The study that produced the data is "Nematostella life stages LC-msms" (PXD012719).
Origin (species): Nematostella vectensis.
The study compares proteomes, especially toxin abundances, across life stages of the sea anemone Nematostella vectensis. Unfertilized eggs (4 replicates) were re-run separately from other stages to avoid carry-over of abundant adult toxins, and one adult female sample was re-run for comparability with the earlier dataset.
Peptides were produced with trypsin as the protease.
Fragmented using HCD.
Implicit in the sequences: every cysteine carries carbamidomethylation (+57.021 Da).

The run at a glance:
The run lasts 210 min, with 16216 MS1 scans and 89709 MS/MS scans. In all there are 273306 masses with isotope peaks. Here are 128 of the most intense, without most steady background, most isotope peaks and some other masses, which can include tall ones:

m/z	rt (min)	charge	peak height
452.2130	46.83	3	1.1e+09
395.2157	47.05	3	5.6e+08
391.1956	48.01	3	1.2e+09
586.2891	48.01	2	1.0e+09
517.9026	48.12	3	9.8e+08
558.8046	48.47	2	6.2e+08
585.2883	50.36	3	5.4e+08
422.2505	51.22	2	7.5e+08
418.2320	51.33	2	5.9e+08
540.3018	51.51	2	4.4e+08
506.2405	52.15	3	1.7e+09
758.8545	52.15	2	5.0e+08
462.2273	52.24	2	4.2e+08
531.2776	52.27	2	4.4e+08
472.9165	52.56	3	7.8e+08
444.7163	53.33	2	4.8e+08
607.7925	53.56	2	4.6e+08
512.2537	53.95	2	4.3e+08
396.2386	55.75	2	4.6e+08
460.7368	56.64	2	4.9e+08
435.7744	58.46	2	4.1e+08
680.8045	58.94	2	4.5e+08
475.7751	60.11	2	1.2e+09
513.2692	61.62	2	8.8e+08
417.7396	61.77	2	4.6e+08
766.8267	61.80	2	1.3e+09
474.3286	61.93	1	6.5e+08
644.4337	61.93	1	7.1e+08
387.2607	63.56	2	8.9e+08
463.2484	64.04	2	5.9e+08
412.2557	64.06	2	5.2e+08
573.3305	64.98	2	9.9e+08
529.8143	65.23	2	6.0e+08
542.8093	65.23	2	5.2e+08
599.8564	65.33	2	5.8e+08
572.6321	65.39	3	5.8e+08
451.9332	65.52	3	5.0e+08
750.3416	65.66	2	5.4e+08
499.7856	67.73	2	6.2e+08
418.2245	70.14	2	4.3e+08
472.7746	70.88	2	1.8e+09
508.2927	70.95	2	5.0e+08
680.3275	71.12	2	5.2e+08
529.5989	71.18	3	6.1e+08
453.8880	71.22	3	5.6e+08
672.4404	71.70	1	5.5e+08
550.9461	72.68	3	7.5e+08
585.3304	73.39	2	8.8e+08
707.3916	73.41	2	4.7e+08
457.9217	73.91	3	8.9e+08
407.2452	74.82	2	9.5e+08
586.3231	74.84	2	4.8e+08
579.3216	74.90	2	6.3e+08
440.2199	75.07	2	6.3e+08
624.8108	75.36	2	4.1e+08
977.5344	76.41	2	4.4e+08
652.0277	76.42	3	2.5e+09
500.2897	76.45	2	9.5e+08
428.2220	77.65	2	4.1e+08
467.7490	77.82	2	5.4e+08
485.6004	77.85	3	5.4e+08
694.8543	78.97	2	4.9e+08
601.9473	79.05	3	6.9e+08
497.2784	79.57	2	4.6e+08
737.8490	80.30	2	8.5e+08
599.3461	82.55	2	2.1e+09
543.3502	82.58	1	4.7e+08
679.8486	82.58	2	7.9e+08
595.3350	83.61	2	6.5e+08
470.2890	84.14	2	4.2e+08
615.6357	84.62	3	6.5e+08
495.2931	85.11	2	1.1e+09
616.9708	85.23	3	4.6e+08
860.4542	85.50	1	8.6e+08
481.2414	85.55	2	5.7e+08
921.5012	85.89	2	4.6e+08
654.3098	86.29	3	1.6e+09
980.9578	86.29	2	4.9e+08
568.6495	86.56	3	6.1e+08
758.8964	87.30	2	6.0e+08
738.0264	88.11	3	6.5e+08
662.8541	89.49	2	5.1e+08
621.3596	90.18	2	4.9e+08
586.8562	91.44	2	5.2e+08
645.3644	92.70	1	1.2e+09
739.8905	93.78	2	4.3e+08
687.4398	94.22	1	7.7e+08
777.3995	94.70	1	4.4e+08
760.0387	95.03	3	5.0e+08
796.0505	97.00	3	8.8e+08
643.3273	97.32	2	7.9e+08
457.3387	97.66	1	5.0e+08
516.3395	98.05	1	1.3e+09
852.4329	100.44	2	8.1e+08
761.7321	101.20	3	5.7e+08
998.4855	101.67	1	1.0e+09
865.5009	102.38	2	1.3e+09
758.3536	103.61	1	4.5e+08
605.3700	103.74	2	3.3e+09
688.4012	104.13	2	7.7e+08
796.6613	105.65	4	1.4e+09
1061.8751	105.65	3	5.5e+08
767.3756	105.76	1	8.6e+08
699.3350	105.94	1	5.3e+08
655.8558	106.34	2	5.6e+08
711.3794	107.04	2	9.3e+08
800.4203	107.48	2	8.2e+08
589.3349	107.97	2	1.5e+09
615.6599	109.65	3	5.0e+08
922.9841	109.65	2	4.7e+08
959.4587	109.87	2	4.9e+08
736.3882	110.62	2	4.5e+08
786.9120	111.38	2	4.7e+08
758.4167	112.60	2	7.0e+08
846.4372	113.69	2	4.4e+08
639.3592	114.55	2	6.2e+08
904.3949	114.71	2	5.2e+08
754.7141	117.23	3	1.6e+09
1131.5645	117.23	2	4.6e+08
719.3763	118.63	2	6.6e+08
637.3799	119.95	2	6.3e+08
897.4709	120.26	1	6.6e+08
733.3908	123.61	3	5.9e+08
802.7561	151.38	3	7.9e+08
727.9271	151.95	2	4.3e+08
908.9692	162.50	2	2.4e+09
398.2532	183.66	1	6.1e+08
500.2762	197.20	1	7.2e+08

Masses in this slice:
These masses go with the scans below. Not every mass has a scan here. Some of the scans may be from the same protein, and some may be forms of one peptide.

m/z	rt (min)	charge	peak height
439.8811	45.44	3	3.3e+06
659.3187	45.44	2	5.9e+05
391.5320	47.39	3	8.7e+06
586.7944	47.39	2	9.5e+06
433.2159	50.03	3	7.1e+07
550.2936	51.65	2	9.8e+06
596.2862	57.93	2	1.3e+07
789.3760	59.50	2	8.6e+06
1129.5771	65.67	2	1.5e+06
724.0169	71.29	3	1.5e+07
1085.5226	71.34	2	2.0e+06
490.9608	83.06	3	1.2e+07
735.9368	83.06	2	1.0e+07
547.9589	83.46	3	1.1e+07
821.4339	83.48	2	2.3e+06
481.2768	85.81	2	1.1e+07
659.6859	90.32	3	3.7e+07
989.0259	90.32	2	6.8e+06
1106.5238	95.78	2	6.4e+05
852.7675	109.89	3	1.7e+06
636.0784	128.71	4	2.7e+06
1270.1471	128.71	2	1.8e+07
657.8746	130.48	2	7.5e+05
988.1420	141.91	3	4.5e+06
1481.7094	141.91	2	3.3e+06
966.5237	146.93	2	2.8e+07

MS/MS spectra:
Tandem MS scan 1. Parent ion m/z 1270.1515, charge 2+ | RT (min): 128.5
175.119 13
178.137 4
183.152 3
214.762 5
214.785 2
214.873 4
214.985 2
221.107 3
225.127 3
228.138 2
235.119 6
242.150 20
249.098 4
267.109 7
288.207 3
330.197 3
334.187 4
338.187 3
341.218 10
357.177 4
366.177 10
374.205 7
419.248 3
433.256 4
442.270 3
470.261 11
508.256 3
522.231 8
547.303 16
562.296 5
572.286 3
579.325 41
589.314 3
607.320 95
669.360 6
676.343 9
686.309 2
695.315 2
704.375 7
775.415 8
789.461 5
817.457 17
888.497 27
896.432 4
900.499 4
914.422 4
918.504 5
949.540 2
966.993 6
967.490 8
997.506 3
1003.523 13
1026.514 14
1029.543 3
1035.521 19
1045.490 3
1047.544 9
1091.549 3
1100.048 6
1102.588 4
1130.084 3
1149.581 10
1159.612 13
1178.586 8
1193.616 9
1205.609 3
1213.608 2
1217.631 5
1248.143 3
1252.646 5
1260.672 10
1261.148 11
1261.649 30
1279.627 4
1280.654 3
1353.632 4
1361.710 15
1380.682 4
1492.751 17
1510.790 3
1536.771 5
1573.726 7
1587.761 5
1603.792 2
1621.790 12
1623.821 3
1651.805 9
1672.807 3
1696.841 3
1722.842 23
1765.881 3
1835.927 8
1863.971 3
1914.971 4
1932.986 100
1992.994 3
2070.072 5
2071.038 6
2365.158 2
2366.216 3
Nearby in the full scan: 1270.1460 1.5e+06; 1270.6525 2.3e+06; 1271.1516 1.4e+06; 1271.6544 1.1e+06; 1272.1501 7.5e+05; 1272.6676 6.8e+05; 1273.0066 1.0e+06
Putative peptide: LQVEHPITEMTTGVDIVEQMIR
Probability correct: 99%
Fragment annotation: 175.119 = y1 | 225.127 = b2-NH3 | 235.119 = internal-HP | 242.150 = b2 | 249.098 = internal-EH-H2O | 267.109 = internal-EH | 288.207 = y2 | 341.218 = b3 | 357.177 = internal-QVE | 366.177 = internal-VEH | 419.248 = y3 | 470.261 = b4 | 547.303 = y4 | 579.325 = a5 | 589.314 = b5-H2O | 607.320 = b5 | 676.343 = y5 | 704.375 = b6 | 775.415 = y6 | 789.461 = a7 | 817.457 = b7 | 888.497 = y7 | 900.499 = b8-H2O | 918.504 = b8 | 966.993 = y17++ | 967.490 = y17++ iso1 | 1003.523 = y8 | 1026.514 = y18-H2O++ | 1029.543 = b9-H2O | 1035.521 = y18++ | 1047.544 = b9 | 1100.048 = y19++ | 1102.588 = y9 | 1149.581 = y20++ | 1159.612 = y10 | 1178.586 = b10 | 1213.608 = y21++ | 1260.672 = y11 | 1261.148 = precursor-H2O++ | 1261.649 = precursor-NH3++ | 1279.627 = b11 | 1361.710 = y12 | 1380.682 = b12 | 1492.751 = y13 | 1536.771 = b14 | 1603.792 = y14-H2O | 1621.790 = y14 | 1651.805 = b15 | 1722.842 = y15 | 1835.927 = y16 | 1863.971 = b17 | 1914.971 = y17-H2O | 1932.986 = y17 | 1992.994 = b18 | 2365.158 = b21

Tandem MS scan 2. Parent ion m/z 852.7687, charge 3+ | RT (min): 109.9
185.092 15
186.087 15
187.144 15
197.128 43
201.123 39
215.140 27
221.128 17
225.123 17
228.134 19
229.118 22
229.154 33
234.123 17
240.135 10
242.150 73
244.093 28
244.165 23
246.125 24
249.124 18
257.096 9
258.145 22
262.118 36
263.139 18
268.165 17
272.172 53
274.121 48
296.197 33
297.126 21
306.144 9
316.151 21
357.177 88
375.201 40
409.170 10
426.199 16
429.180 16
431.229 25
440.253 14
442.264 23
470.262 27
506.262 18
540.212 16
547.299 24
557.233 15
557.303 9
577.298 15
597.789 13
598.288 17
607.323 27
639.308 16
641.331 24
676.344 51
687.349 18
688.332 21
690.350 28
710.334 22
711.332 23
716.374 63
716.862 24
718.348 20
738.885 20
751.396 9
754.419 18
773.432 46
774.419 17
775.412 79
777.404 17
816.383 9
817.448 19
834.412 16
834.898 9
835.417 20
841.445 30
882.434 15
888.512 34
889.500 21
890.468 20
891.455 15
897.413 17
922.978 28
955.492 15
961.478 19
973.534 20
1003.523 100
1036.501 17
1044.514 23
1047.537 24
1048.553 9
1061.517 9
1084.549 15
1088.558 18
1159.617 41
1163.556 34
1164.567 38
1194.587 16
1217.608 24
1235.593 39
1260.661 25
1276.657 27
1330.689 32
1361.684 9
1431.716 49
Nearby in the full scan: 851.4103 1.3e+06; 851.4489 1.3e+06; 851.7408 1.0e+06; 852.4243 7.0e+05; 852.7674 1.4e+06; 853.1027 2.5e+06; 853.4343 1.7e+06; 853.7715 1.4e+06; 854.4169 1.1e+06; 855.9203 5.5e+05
Putative peptide: LQVEHPITEM(ox)TTGVDIVEQMIR picked at isotope +1
Probability correct: 99%
Fragment annotation: 225.123 = b2-NH3 | 240.135 = internal-TGV-H2O | 242.150 = b2 | 258.145 = internal-TGV | 357.177 = internal-QVE | 442.264 = a4 | 470.262 = b4 | 547.299 = y4 | 597.789 = b10++ | 598.288 = b10++ iso1 | 607.323 = b5 | 639.308 = b11-H2O++ | 676.344 = y5 | 687.349 = b6-NH3 | 718.348 = b13-H2O++ | 775.412 = y6 | 817.448 = b7 | 834.412 = b15++ | 882.434 = b16-NH3++ | 888.512 = y7 | 1003.523 = y8 | 1047.537 = b9 | 1159.617 = y10 | 1194.587 = b10 | 1260.661 = y11 | 1361.684 = y12

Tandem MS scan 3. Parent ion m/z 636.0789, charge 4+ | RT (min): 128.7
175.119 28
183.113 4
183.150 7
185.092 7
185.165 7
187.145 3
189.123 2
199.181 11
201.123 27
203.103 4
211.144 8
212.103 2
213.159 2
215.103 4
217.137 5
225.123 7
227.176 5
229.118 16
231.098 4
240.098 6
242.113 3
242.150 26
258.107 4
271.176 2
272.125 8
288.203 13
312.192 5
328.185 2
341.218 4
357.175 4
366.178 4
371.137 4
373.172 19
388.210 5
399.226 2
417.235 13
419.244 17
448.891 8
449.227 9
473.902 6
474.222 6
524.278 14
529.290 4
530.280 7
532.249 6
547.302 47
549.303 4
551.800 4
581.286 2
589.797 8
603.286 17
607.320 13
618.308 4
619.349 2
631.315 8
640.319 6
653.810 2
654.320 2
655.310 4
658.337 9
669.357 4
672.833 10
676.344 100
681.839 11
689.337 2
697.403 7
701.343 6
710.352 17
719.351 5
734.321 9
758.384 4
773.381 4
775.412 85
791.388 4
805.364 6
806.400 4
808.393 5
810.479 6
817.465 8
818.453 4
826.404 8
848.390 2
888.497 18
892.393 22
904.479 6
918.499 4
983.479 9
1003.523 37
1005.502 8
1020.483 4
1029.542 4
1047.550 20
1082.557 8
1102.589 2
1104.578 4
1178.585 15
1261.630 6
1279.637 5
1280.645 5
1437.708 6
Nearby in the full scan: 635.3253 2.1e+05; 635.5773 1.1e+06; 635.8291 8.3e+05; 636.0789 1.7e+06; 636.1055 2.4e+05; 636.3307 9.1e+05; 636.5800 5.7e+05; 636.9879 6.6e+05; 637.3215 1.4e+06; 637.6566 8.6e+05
Putative peptide: LQVEHPITEMTTGVDIVEQMIR picked at isotope +2
Probability correct: 99%
Fragment annotation: 175.119 = y1 | 183.150 = internal-PI-CO | 185.092 = internal-TT-H2O | 185.165 = internal-IV-CO | 201.123 = internal-VE-CO | 203.103 = internal-TT | 211.144 = internal-PI | 213.159 = internal-IV | 215.103 = internal-VD | 225.123 = b2-NH3 | 229.118 = internal-VE | 231.098 = internal-TE | 240.098 = internal-EQ-H2O | 242.150 = b2 | 258.107 = internal-EQ | 271.176 = y2-NH3 | 272.125 = internal-GVD | 288.203 = y2 | 312.192 = internal-PIT | 328.185 = internal-VDI | 341.218 = b3 | 357.175 = internal-QVE | 366.178 = internal-VEH | 373.172 = internal-TGVD | 388.210 = y6++ | 419.244 = y3 | 524.278 = b9++ | 529.290 = y4-H2O | 530.280 = y4-NH3 | 547.302 = y4 | 551.800 = y9++ | 581.286 = b10-NH3++ | 589.797 = b10++ | 607.320 = b5 | 631.315 = precursor-NH3++++ | 640.319 = b11++ | 658.337 = y5-H2O | 676.344 = y5 | 681.839 = b12-H2O++ | 710.352 = b13-H2O++ | 719.351 = b13++ | 758.384 = y6-NH3 | 775.412 = y6 | 826.404 = b15++ | 888.497 = y7 | 918.499 = b8 | 1003.523 = y8 | 1029.542 = b9-H2O | 1047.550 = b9 | 1102.589 = y9 | 1178.585 = b10 | 1261.630 = b11-H2O | 1279.637 = b11 | 1280.645 = b11 iso1 | 1437.708 = b13

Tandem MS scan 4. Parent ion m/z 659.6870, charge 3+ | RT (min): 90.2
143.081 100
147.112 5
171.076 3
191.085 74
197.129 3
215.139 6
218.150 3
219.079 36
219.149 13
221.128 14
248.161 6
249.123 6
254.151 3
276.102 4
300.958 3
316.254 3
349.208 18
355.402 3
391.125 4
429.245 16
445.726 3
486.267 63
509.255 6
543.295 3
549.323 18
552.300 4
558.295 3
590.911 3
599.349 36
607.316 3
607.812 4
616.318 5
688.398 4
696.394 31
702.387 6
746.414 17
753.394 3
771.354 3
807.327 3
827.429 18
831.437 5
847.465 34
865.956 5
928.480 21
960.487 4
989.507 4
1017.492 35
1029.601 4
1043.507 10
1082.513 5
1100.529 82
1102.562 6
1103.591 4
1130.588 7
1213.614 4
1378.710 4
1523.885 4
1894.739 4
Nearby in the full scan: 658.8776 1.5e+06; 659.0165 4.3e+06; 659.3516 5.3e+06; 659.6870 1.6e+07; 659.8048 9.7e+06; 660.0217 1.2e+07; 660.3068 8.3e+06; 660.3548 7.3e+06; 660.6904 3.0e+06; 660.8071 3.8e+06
Putative peptide: FVGRLEEEGITFIGPNAK
Probability correct: 99%
Fragment annotation: 147.112 = y1 | 218.150 = y2 | 219.149 = a2 | 429.245 = y4 | 486.267 = y5 | 509.255 = b9++ | 599.349 = y6 | 607.316 = b11-H2O++ | 607.812 = b11-NH3++ | 616.318 = b11++ | 702.387 = b6 | 746.414 = y7 | 831.437 = b7 | 847.465 = y8 | 865.956 = y16++ | 960.487 = b8 | 989.507 = a9 | 1017.492 = b9 | 1130.588 = b10 | 1213.614 = b11-H2O | 1378.710 = b12

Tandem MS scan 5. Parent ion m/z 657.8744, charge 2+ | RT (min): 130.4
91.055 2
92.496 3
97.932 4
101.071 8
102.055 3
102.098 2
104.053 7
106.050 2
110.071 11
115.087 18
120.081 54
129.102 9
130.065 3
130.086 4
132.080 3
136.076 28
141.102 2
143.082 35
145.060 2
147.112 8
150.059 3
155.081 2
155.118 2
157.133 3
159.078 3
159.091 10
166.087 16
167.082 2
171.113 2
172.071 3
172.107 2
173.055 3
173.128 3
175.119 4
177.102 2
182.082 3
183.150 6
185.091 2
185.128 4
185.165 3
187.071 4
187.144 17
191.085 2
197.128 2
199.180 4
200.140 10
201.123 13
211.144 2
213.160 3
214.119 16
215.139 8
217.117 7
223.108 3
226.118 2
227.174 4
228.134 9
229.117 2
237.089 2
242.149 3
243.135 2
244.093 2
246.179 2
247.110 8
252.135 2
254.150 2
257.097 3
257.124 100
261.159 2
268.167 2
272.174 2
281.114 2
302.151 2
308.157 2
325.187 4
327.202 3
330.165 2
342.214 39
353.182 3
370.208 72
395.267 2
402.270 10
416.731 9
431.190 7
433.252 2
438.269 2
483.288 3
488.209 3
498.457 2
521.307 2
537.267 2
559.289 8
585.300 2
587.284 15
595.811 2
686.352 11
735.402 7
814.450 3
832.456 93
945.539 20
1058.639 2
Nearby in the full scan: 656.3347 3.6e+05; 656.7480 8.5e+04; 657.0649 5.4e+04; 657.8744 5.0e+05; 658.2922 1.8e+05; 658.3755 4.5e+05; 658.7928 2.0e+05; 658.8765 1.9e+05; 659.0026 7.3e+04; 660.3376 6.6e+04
Putative peptide: (carb)-VNIIPGFEGVVK
Probability correct: 90%
Fragment annotation: 102.055 = immonium E | 115.087 = a1 | 120.081 = immonium F | 129.102 = y1-H2O | 130.086 = y1-NH3 | 143.082 = b1 | 147.112 = y1 | 155.081 = internal-PG | 159.078 = internal-EG-CO | 183.150 = internal-IP-CO | 187.071 = internal-EG | 199.180 = internal-II-CO | 200.140 = internal-NI-CO | 211.144 = internal-IP | 227.174 = internal-II | 228.134 = internal-NI | 246.179 = y2 | 257.124 = b2 | 268.167 = internal-IPG | 302.151 = internal-PGF | 342.214 = a3 | 353.182 = b3-NH3 | 370.208 = b3 | 402.270 = y4 | 416.731 = y8++ | 431.190 = internal-PGFE | 438.269 = internal-NIIP | 483.288 = b4 | 521.307 = y10-NH3++ | 587.284 = internal-PGFEGV | 735.402 = y7 | 814.450 = y8-H2O | 832.456 = y8 | 945.539 = y9

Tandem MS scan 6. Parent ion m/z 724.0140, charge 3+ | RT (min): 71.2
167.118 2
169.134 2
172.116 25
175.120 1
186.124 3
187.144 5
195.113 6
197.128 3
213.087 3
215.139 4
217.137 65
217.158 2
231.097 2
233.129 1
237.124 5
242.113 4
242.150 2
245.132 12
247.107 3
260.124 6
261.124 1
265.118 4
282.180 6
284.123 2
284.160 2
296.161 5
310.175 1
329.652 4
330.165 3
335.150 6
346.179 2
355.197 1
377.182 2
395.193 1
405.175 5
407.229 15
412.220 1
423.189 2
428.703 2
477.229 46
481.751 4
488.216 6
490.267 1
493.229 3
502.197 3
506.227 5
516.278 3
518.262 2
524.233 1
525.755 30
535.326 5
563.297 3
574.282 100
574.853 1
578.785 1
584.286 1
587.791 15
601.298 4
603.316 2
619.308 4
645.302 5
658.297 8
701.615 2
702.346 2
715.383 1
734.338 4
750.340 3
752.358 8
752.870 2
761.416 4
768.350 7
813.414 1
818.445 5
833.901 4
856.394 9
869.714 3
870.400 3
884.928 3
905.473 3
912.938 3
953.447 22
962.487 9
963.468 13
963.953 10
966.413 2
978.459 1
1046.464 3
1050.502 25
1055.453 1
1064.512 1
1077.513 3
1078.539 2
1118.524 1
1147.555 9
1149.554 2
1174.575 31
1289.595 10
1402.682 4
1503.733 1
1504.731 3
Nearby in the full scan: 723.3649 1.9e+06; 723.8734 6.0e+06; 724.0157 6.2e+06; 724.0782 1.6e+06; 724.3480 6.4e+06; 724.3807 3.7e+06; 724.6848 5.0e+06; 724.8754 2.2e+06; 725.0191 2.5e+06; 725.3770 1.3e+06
Putative peptide: MITGTYTIDPDGSGPEKPYK
Probability correct: 90%
Fragment annotation: 217.137 = a2 | 242.113 = internal-SGP | 245.132 = b2 | 260.124 = internal-TGT | 284.123 = internal-GPE | 310.175 = y2 | 330.165 = internal-TID | 346.179 = b3 | 355.197 = internal-PEK | 407.229 = y3 | 412.220 = internal-GPEK | 423.189 = internal-TGTY | 481.751 = y9++ | 493.229 = internal-YTID | 518.262 = internal-EKPY | 535.326 = y4 | 578.785 = y11-H2O++ | 587.791 = y11++ | 645.302 = y12++ | 750.340 = b7-H2O | 752.358 = y14++ | 761.416 = y6 | 768.350 = b7 | 818.445 = y7 | 833.901 = y15++ | 905.473 = y8 | 912.938 = y17++ | 962.487 = y9 | 963.468 = y18++ | 978.459 = b9-H2O | 1077.513 = y10 | 1174.575 = y11 | 1289.595 = y12 | 1402.682 = y13 | 1503.733 = y14

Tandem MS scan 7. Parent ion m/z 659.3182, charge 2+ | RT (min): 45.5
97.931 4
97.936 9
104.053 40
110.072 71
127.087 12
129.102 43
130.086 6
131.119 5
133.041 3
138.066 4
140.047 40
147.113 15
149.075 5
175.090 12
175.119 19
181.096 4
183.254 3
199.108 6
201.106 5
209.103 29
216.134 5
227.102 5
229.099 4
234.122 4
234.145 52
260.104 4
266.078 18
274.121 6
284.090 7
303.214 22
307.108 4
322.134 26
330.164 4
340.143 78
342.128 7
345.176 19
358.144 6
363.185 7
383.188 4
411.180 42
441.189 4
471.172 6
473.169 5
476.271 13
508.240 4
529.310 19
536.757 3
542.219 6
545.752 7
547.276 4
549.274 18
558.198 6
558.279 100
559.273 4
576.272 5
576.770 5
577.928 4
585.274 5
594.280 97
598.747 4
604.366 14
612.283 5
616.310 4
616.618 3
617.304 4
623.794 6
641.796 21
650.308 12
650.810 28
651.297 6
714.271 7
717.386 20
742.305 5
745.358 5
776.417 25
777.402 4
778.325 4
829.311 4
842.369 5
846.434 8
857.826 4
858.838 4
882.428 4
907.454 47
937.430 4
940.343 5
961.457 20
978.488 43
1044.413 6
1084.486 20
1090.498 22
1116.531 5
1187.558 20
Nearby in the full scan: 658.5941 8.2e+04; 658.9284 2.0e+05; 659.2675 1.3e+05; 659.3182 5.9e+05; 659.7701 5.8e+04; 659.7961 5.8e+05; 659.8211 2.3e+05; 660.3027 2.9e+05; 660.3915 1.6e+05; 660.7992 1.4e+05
Putative peptide: AMHAMGDKIESK
Probability correct: 99%
Fragment annotation: 104.053 = immonium M | 110.072 = immonium H | 129.102 = y1-H2O | 130.086 = y1-NH3 | 147.113 = y1 | 175.090 = a2 | 209.103 = internal-HA | 216.134 = y2-H2O | 234.145 = y2 | 260.104 = internal-AMG | 322.134 = b3-H2O | 330.164 = internal-IES | 340.143 = b3 | 345.176 = y3-H2O | 363.185 = y3 | 383.188 = a4 | 411.180 = b4 | 476.271 = y4 | 542.219 = b5 | 549.274 = y10-H2O++ | 558.279 = y10++ | 604.366 = y5 | 623.794 = y11++ | 650.308 = precursor-H2O++ | 650.810 = precursor-NH3++ | 714.271 = b7 | 776.417 = y7 | 842.369 = b8 | 907.454 = y8 | 937.430 = b9-H2O | 961.457 = y9-NH3 | 978.488 = y9 | 1084.486 = b10

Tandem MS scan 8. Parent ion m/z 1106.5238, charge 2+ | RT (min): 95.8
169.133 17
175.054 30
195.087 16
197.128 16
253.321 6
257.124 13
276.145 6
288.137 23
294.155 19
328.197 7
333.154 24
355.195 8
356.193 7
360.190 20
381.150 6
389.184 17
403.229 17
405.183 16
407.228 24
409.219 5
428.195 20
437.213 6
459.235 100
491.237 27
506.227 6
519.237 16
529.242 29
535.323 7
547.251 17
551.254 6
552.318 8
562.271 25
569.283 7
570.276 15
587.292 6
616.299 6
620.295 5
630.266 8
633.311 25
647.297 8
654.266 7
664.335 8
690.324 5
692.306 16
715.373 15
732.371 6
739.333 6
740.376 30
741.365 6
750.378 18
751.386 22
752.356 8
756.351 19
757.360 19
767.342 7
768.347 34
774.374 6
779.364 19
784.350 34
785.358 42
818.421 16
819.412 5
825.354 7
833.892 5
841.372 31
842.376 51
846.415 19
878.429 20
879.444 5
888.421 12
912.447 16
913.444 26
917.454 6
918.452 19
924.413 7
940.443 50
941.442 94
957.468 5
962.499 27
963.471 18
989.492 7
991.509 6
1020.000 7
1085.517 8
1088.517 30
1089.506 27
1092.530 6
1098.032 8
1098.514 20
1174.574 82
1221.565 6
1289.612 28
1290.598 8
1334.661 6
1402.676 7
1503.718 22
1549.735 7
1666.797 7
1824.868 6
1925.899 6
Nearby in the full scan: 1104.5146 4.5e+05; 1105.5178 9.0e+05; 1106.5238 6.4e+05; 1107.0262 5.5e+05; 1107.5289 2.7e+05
Against scan 6, this peptide measures about 42.01 Da heavier. The peaks in common include that scan's y9, y11, y12, y13, y14, y14++, y15++ and y18++.
Putative peptide: (ac)-MITGTYTIDPDGSGPEKPYK
Probability correct: 99%
Fragment annotation: 360.190 = a3 | 407.228 = y3 | 535.323 = y4 | 752.356 = y14++ | 833.892 = y15++ | 962.499 = y9 | 963.471 = y18++ | 1020.000 = y19++ | 1098.032 = precursor-NH3++ | 1174.574 = y11 | 1289.612 = y12 | 1402.676 = y13 | 1503.718 = y14 | 1666.797 = y15 | 1824.868 = y17 | 1925.899 = y18

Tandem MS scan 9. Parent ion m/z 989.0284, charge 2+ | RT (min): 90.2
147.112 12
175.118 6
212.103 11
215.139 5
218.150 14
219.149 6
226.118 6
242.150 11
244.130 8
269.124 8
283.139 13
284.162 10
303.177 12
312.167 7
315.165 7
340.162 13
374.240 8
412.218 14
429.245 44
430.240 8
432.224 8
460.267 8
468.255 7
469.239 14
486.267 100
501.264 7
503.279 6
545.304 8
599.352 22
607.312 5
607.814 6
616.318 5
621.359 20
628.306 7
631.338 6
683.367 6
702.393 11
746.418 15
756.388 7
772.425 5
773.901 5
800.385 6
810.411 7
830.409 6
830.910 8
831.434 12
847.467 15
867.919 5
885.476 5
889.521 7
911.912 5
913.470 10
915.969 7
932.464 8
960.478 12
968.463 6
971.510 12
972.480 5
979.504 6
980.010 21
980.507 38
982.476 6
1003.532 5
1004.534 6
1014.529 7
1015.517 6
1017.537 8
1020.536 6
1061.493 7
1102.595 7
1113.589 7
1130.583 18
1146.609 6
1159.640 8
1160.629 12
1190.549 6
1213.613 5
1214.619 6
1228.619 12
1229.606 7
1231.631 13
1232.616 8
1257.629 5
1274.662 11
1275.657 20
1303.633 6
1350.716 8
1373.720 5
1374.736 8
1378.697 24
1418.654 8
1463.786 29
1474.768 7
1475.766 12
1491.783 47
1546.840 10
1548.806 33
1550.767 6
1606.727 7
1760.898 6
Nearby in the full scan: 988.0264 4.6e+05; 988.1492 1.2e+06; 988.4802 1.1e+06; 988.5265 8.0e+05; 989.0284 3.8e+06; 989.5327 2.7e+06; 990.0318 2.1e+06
The same neutral mass as scan 4, in a different charge state and at about the same time. The peaks in common include scan 4's b12, y1, y2, y4, y5, y6, y7 and y8.
Putative peptide: FVGRLEEEGITFIGPNAK
Probability correct: 99%
Fragment annotation: 147.112 = y1 | 212.103 = internal-PN | 215.139 = internal-IT | 218.150 = y2 | 219.149 = a2 | 269.124 = internal-GPN | 283.139 = internal-PNA | 315.165 = y3-NH3 | 340.162 = internal-GPNA | 412.218 = y4-NH3 | 429.245 = y4 | 460.267 = b4 | 469.239 = y5-NH3 | 486.267 = y5 | 599.352 = y6 | 607.312 = b11-H2O++ | 607.814 = b11-H2O++ iso1 | 616.318 = b11++ | 702.393 = b6 | 746.418 = y7 | 831.434 = b7 | 847.467 = y8 | 915.969 = b17++ | 960.478 = b8 | 980.507 = precursor-NH3++ | 1102.595 = a10 | 1130.583 = b10 | 1146.609 = y11 | 1213.613 = b11-H2O | 1214.619 = b11-H2O iso1 | 1231.631 = b11 | 1275.657 = y12 | 1378.697 = b12 | 1463.786 = a13 | 1474.768 = b13-NH3 | 1475.766 = b13-NH3 iso1 | 1491.783 = b13 | 1548.806 = b14

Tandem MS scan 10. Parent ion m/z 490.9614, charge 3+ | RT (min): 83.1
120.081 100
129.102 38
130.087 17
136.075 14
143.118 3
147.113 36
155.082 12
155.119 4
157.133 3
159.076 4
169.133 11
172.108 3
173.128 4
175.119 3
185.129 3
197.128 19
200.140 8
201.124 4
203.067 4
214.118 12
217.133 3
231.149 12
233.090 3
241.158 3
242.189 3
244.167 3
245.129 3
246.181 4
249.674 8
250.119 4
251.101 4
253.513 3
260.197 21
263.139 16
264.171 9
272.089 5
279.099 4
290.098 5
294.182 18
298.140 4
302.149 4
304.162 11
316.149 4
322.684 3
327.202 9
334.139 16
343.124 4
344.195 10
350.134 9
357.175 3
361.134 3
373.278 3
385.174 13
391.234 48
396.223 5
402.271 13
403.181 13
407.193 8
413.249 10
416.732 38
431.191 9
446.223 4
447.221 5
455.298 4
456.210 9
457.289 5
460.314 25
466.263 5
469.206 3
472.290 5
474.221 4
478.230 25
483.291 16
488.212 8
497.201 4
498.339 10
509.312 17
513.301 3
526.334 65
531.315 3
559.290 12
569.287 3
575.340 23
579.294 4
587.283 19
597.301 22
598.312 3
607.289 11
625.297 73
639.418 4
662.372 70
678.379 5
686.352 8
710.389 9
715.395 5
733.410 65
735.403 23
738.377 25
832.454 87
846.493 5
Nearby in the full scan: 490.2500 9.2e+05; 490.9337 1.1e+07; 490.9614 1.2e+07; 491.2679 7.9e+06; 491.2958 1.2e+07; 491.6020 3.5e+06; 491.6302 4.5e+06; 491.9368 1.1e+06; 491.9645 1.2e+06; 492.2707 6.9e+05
Against scan 5, this peptide measures about 156.13 Da heavier. Shared peaks include scan 5's y1, y2, y4, y7, y8 and y8++. Moved by the same mass: scan 5's b2 to 413.249 (b4 here), b3 to 526.334 (b5 here), b4 to 639.418 (b6 here).
Putative peptide: AKVNIIPGFEGVVK
Probability correct: 99%
Fragment annotation: 120.081 = immonium F | 129.102 = y1-H2O | 130.087 = y1-NH3 | 147.113 = y1 | 173.128 = y3++ | 200.140 = b2 | 246.181 = y2 | 302.149 = internal-PGF | 327.202 = internal-VNI | 334.139 = internal-GFE | 396.223 = b4-NH3 | 402.271 = y4 | 413.249 = b4 | 416.732 = y8++ | 431.191 = internal-PGFE | 455.298 = internal-KVNI | 488.212 = internal-PGFEG | 498.339 = a5 | 509.312 = b5-NH3 | 513.301 = y5-H2O | 526.334 = b5 | 531.315 = y5 | 587.283 = internal-PGFEGV | 639.418 = b6 | 678.379 = y6 | 735.403 = y7 | 832.454 = y8

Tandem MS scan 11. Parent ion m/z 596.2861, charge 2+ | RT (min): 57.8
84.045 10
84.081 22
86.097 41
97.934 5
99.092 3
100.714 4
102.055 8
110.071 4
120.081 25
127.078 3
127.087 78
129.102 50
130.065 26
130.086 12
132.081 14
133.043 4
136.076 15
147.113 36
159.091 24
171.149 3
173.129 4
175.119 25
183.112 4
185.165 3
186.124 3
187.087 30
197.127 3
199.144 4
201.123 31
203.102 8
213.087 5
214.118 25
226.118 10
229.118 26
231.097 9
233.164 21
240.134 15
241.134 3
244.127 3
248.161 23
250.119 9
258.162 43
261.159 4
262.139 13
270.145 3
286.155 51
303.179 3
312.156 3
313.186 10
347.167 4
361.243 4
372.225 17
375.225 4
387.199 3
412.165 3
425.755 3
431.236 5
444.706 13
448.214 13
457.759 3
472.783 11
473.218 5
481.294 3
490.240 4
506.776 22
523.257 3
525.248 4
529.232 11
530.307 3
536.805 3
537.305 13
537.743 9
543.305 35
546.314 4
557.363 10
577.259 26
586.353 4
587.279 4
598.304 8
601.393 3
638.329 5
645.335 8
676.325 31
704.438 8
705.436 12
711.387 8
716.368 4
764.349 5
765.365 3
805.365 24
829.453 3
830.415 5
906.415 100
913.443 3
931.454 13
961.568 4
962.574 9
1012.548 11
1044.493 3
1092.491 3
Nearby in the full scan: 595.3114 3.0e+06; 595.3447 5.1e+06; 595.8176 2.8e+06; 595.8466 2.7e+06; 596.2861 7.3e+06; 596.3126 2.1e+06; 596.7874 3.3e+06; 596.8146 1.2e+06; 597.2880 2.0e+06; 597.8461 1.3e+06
Putative peptide: VWTEVETGDR
Probability correct: 99%
Fragment annotation: 84.045 = immonium E-H2O | 102.055 = immonium E | 159.091 = immonium W | 175.119 = y1 | 258.162 = a2 | 286.155 = b2 | 347.167 = y3 | 387.199 = b3 | 444.706 = y8-H2O++ | 448.214 = y4 | 537.743 = y9-H2O++ | 577.259 = y5 | 587.279 = precursor-H2O++ | 676.325 = y6 | 805.365 = y7 | 906.415 = y8 | 1092.491 = y9

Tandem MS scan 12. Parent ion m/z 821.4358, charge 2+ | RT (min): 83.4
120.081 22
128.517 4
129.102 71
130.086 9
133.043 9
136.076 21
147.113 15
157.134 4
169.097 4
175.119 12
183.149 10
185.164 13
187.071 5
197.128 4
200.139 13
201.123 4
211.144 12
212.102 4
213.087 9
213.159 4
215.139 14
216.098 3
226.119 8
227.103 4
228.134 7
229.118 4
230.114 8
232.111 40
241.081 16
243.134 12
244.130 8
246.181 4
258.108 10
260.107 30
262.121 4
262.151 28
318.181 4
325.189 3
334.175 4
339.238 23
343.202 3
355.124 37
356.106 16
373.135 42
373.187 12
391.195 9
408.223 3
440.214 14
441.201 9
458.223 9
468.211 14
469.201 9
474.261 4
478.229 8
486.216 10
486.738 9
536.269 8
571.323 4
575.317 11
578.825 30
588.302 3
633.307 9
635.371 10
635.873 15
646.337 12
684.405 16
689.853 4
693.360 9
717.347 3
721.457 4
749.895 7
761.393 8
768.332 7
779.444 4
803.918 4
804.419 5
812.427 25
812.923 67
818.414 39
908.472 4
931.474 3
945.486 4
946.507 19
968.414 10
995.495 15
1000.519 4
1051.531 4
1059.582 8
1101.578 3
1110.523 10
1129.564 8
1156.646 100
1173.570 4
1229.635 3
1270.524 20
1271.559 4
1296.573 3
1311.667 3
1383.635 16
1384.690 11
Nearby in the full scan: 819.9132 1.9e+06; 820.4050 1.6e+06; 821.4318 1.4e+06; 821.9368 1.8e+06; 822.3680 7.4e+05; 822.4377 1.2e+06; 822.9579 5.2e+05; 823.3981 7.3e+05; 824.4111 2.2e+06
Putative peptide: QEDIPLKGWAIESR
Probability correct: 99%
Fragment annotation: 175.119 = y1 | 183.149 = internal-IP-CO | 201.123 = internal-DI-CO | 211.144 = internal-IP | 215.139 = internal-IE-CO | 229.118 = internal-DI | 230.114 = a2 | 241.081 = b2-NH3 | 243.134 = internal-IE | 258.108 = b2 | 262.151 = y2 | 339.238 = internal-PLK | 355.124 = b3-H2O | 356.106 = b3-NH3 | 373.135 = b3 | 373.187 = y3-H2O | 391.195 = y3 | 458.223 = a4 | 468.211 = b4-H2O | 486.216 = b4 | 575.317 = y5 | 578.825 = y10++ | 635.371 = y11++ | 761.393 = y6 | 812.427 = precursor-H2O++ | 812.923 = precursor-NH3++ | 818.414 = y7 | 946.507 = y8 | 1059.582 = y9 | 1156.646 = y10

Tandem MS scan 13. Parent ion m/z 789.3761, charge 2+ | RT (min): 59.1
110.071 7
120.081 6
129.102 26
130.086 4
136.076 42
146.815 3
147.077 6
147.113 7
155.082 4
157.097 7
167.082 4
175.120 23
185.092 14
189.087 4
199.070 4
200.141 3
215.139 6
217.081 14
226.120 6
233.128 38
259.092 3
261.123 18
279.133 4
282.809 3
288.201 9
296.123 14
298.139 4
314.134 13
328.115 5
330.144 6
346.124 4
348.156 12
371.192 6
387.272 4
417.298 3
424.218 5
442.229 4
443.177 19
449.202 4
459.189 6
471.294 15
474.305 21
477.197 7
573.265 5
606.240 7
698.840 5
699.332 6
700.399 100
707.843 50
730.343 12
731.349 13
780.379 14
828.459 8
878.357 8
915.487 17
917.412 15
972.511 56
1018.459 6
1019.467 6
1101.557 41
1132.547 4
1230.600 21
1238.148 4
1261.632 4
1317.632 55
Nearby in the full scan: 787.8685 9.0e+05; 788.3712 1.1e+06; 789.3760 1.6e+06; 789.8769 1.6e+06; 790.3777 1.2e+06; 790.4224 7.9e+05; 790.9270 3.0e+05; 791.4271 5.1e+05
Putative peptide: YPSEEGSQPESVIR
Probability correct: 99%
Fragment annotation: 136.076 = immonium Y | 157.097 = internal-PS-CO | 167.082 = internal-PS-H2O | 175.120 = y1 | 185.092 = internal-PS | 189.087 = internal-SE-CO | 199.070 = internal-SE-H2O | 217.081 = internal-SE | 226.120 = internal-QP | 233.128 = a2 | 259.092 = internal-EE | 261.123 = b2 | 288.201 = y2 | 296.123 = internal-PSE-H2O | 314.134 = internal-PSE | 328.115 = internal-SEE-H2O | 330.144 = b3-H2O | 346.124 = internal-SEE | 348.156 = b3 | 387.272 = y3 | 443.177 = internal-PSEE | 449.202 = a4 | 459.189 = b4-H2O | 474.305 = y4 | 477.197 = b4 | 606.240 = b5 | 698.840 = y13-H2O++ | 699.332 = y13-NH3++ | 700.399 = y6 | 707.843 = y13++ | 780.379 = precursor-H2O++ | 828.459 = y7 | 878.357 = b8 | 915.487 = y8 | 972.511 = y9 | 1101.557 = y10 | 1230.600 = y11 | 1317.632 = y12

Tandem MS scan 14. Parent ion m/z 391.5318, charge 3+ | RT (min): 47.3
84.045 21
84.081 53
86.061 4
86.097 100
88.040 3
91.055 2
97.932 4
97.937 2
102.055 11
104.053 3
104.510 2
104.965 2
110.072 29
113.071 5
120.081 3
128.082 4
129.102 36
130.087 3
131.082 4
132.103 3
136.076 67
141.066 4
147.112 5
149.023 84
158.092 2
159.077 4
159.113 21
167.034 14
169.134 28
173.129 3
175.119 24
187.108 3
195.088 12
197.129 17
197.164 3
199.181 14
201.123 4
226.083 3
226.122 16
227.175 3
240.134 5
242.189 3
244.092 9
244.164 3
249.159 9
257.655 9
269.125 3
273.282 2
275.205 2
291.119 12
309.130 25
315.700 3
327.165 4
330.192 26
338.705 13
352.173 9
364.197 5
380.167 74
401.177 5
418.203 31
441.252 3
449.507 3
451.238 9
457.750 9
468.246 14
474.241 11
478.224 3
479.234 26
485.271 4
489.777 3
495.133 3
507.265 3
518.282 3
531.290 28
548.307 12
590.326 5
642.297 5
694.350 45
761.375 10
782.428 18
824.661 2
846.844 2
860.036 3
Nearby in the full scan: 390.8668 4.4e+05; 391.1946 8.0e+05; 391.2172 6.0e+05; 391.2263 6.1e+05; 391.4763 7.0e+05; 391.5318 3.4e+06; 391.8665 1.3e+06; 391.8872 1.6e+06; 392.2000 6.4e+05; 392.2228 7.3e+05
Putative peptide: HGNAVYLNER
Probability correct: 99%
Fragment annotation: 84.045 = immonium E-H2O | 86.097 = immonium L/I | 102.055 = immonium E | 110.072 = immonium H | 136.076 = immonium Y | 158.092 = y1-NH3 | 175.119 = y1 | 195.088 = b2 | 226.083 = internal-NE-H2O | 244.092 = internal-NE | 291.119 = b3-H2O | 309.130 = b3 | 352.173 = a4 | 380.167 = b4 | 401.177 = y3-NH3 | 418.203 = y3 | 451.238 = a5 | 479.234 = b5 | 531.290 = y4 | 642.297 = b6 | 694.350 = y5

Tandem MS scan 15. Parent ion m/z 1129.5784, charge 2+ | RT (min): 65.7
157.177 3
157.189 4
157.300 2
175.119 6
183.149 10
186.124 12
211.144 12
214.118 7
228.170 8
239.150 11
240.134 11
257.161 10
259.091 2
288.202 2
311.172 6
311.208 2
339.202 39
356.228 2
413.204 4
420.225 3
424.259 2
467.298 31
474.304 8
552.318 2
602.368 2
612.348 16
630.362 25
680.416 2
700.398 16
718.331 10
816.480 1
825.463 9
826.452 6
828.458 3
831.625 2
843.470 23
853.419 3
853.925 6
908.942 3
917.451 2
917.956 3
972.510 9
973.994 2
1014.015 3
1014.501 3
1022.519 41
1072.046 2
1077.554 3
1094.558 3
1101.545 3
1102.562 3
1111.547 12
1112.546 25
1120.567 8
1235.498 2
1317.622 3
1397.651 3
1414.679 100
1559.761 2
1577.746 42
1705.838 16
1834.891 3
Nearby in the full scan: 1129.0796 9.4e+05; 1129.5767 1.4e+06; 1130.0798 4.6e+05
Putative peptide: NVPLQKYPSEEGSQPESVIR picked at isotope +1
Probability correct: 99%
Fragment annotation: 175.119 = y1 | 183.149 = internal-PL-CO | 186.124 = a2 | 211.144 = internal-PL | 214.118 = b2 | 257.161 = internal-QK | 259.091 = internal-EE | 288.202 = y2 | 311.172 = b3 | 339.202 = internal-PLQ | 413.204 = internal-PESV | 420.225 = internal-QKY | 424.259 = b4 | 467.298 = internal-PLQK | 474.304 = y4 | 552.318 = b5 | 630.362 = internal-PLQKY | 680.416 = b6 | 700.398 = y6 | 825.463 = b7-H2O | 826.452 = b7-NH3 | 828.458 = y7 | 843.470 = b7 | 853.419 = y15++ | 853.925 = y15++ iso1 | 908.942 = y16-NH3++ | 917.451 = y16++ | 917.956 = y16++ iso1 | 972.510 = y9 | 973.994 = y17++ | 1014.015 = y18-NH3++ | 1022.519 = y18++ | 1072.046 = y19++ | 1101.545 = y10 | 1120.567 = precursor-NH3++ | 1317.622 = y12 | 1397.651 = y13-NH3 | 1414.679 = y13 | 1577.746 = y14 | 1705.838 = y15

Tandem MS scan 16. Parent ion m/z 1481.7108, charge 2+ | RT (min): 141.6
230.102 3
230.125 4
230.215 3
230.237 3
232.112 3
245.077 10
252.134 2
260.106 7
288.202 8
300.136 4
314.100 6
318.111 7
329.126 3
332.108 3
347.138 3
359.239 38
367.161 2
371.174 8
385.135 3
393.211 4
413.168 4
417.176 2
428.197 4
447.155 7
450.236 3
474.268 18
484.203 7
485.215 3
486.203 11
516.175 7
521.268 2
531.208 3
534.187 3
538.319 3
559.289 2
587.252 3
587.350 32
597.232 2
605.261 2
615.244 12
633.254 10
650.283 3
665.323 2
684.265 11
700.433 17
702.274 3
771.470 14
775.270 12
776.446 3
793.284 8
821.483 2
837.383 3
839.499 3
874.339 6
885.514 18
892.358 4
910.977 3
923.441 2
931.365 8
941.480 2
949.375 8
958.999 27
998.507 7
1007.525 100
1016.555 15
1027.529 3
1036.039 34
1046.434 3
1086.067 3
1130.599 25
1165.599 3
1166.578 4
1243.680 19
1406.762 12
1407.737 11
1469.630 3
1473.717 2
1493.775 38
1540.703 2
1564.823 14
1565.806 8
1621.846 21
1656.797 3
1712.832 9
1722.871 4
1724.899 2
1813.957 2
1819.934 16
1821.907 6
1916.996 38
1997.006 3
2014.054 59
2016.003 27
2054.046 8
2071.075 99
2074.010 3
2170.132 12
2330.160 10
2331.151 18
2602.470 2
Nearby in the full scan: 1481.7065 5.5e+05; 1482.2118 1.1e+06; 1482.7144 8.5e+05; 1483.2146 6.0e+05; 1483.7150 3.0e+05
Putative peptide: MADESVCVGPPPTGASYLNMNAILDAIR
Probability correct: 99%
Fragment annotation: 232.112 = internal-VC-CO | 245.077 = internal-DE | 252.134 = internal-GPP | 260.106 = internal-VC | 288.202 = y2 | 314.100 = internal-DES-H2O | 318.111 = b3 | 329.126 = internal-SVC-H2O | 332.108 = internal-DES | 347.138 = internal-SVC | 359.239 = y3 | 393.211 = internal-PPPT | 447.155 = b4 | 450.236 = internal-PPPTG | 474.268 = y4 | 516.175 = b5-H2O | 521.268 = internal-PPPTGA | 534.187 = b5 | 587.350 = y5 | 605.261 = a6 | 615.244 = b6-H2O | 633.254 = b6 | 700.433 = y6 | 771.470 = y7 | 775.270 = b7-H2O | 793.284 = b7 | 874.339 = b8-H2O | 885.514 = y8 | 892.358 = b8 | 931.365 = b9-H2O | 949.375 = b9 | 958.999 = y18++ | 998.507 = y19-H2O++ | 1007.525 = y19++ | 1016.555 = y9 | 1027.529 = y20-NH3++ | 1036.039 = y20++ | 1046.434 = b10 | 1130.599 = y10 | 1165.599 = y22++ | 1243.680 = y11 | 1406.762 = y12 | 1469.630 = b15 | 1493.775 = y13 | 1564.823 = y14 | 1621.846 = y15 | 1722.871 = y16 | 1819.934 = y17 | 1916.996 = y18 | 1997.006 = y19-NH3 | 2014.054 = y19 | 2054.046 = y20-NH3 | 2071.075 = y20 | 2170.132 = y21 | 2330.160 = y22 | 2331.151 = y22 iso1

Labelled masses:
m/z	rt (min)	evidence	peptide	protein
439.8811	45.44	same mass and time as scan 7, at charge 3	AMHAMGDKIESK	Propionyl-CoA carboxylase alpha chain, mitochondrial (A7SLP5)
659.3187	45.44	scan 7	AMHAMGDKIESK	Propionyl-CoA carboxylase alpha chain, mitochondrial (A7SLP5)
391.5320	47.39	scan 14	HGNAVYLNER	Propionyl-CoA carboxylase alpha chain, mitochondrial (A7SLP5)
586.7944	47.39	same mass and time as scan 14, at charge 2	HGNAVYLNER	Propionyl-CoA carboxylase alpha chain, mitochondrial (A7SLP5)
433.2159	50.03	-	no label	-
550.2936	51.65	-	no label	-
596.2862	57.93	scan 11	VWTEVETGDR	Uncharacterized protein (A7T6J3)
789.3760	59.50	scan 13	YPSEEGSQPESVIR	Uncharacterized protein (A7T6J3)
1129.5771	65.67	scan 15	NVPLQKYPSEEGSQPESVIR picked at isotope +1	Uncharacterized protein (A7T6J3)
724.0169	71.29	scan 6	MITGTYTIDPDGSGPEKPYK	Uncharacterized protein (A7T6J3)
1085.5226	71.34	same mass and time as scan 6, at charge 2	MITGTYTIDPDGSGPEKPYK	Uncharacterized protein (A7T6J3)
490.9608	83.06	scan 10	AKVNIIPGFEGVVK	Propionyl-CoA carboxylase alpha chain, mitochondrial (A7SLP5)
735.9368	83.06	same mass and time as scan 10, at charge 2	AKVNIIPGFEGVVK	Propionyl-CoA carboxylase alpha chain, mitochondrial (A7SLP5)
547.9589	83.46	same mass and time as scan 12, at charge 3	QEDIPLKGWAIESR	Propionyl-CoA carboxylase alpha chain, mitochondrial (A7SLP5)
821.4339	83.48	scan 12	QEDIPLKGWAIESR	Propionyl-CoA carboxylase alpha chain, mitochondrial (A7SLP5)
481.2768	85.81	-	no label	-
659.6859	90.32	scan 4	FVGRLEEEGITFIGPNAK	Propionyl-CoA carboxylase alpha chain, mitochondrial (A7SLP5)
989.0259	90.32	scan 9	FVGRLEEEGITFIGPNAK	Propionyl-CoA carboxylase alpha chain, mitochondrial (A7SLP5)
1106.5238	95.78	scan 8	(ac)-MITGTYTIDPDGSGPEKPYK	Uncharacterized protein (A7T6J3)
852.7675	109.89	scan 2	LQVEHPITEM(ox)TTGVDIVEQMIR picked at isotope +1	Propionyl-CoA carboxylase alpha chain, mitochondrial (A7SLP5)
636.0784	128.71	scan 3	LQVEHPITEMTTGVDIVEQMIR picked at isotope +2	Propionyl-CoA carboxylase alpha chain, mitochondrial (A7SLP5)
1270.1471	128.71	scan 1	LQVEHPITEMTTGVDIVEQMIR	Propionyl-CoA carboxylase alpha chain, mitochondrial (A7SLP5)
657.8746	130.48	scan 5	(carb)-VNIIPGFEGVVK	Propionyl-CoA carboxylase alpha chain, mitochondrial (A7SLP5)
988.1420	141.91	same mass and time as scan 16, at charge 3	MADESVCVGPPPTGASYLNMNAILDAIR	Propionyl-CoA carboxylase alpha chain, mitochondrial (A7SLP5)
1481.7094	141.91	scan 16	MADESVCVGPPPTGASYLNMNAILDAIR	Propionyl-CoA carboxylase alpha chain, mitochondrial (A7SLP5)
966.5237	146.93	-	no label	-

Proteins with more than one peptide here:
- Scans 1, 2, 3, 4, 5, 7, 9, 10, 12, 14 and 16: 8 peptides of Propionyl-CoA carboxylase alpha chain, mitochondrial (NEMVEDRAFT_v1g171935, A7SLP5). These scans cover residues 91-118, 138-167, 173-186, 254-263, 329-350 and 361-374 of its 710 residues.
- Scans 6, 8, 11, 13 and 15: 4 peptides of Uncharacterized protein (NEMVEDRAFT_v1g223033, A7T6J3). These scans cover residues 1-20 and 39-68 of its 115 residues.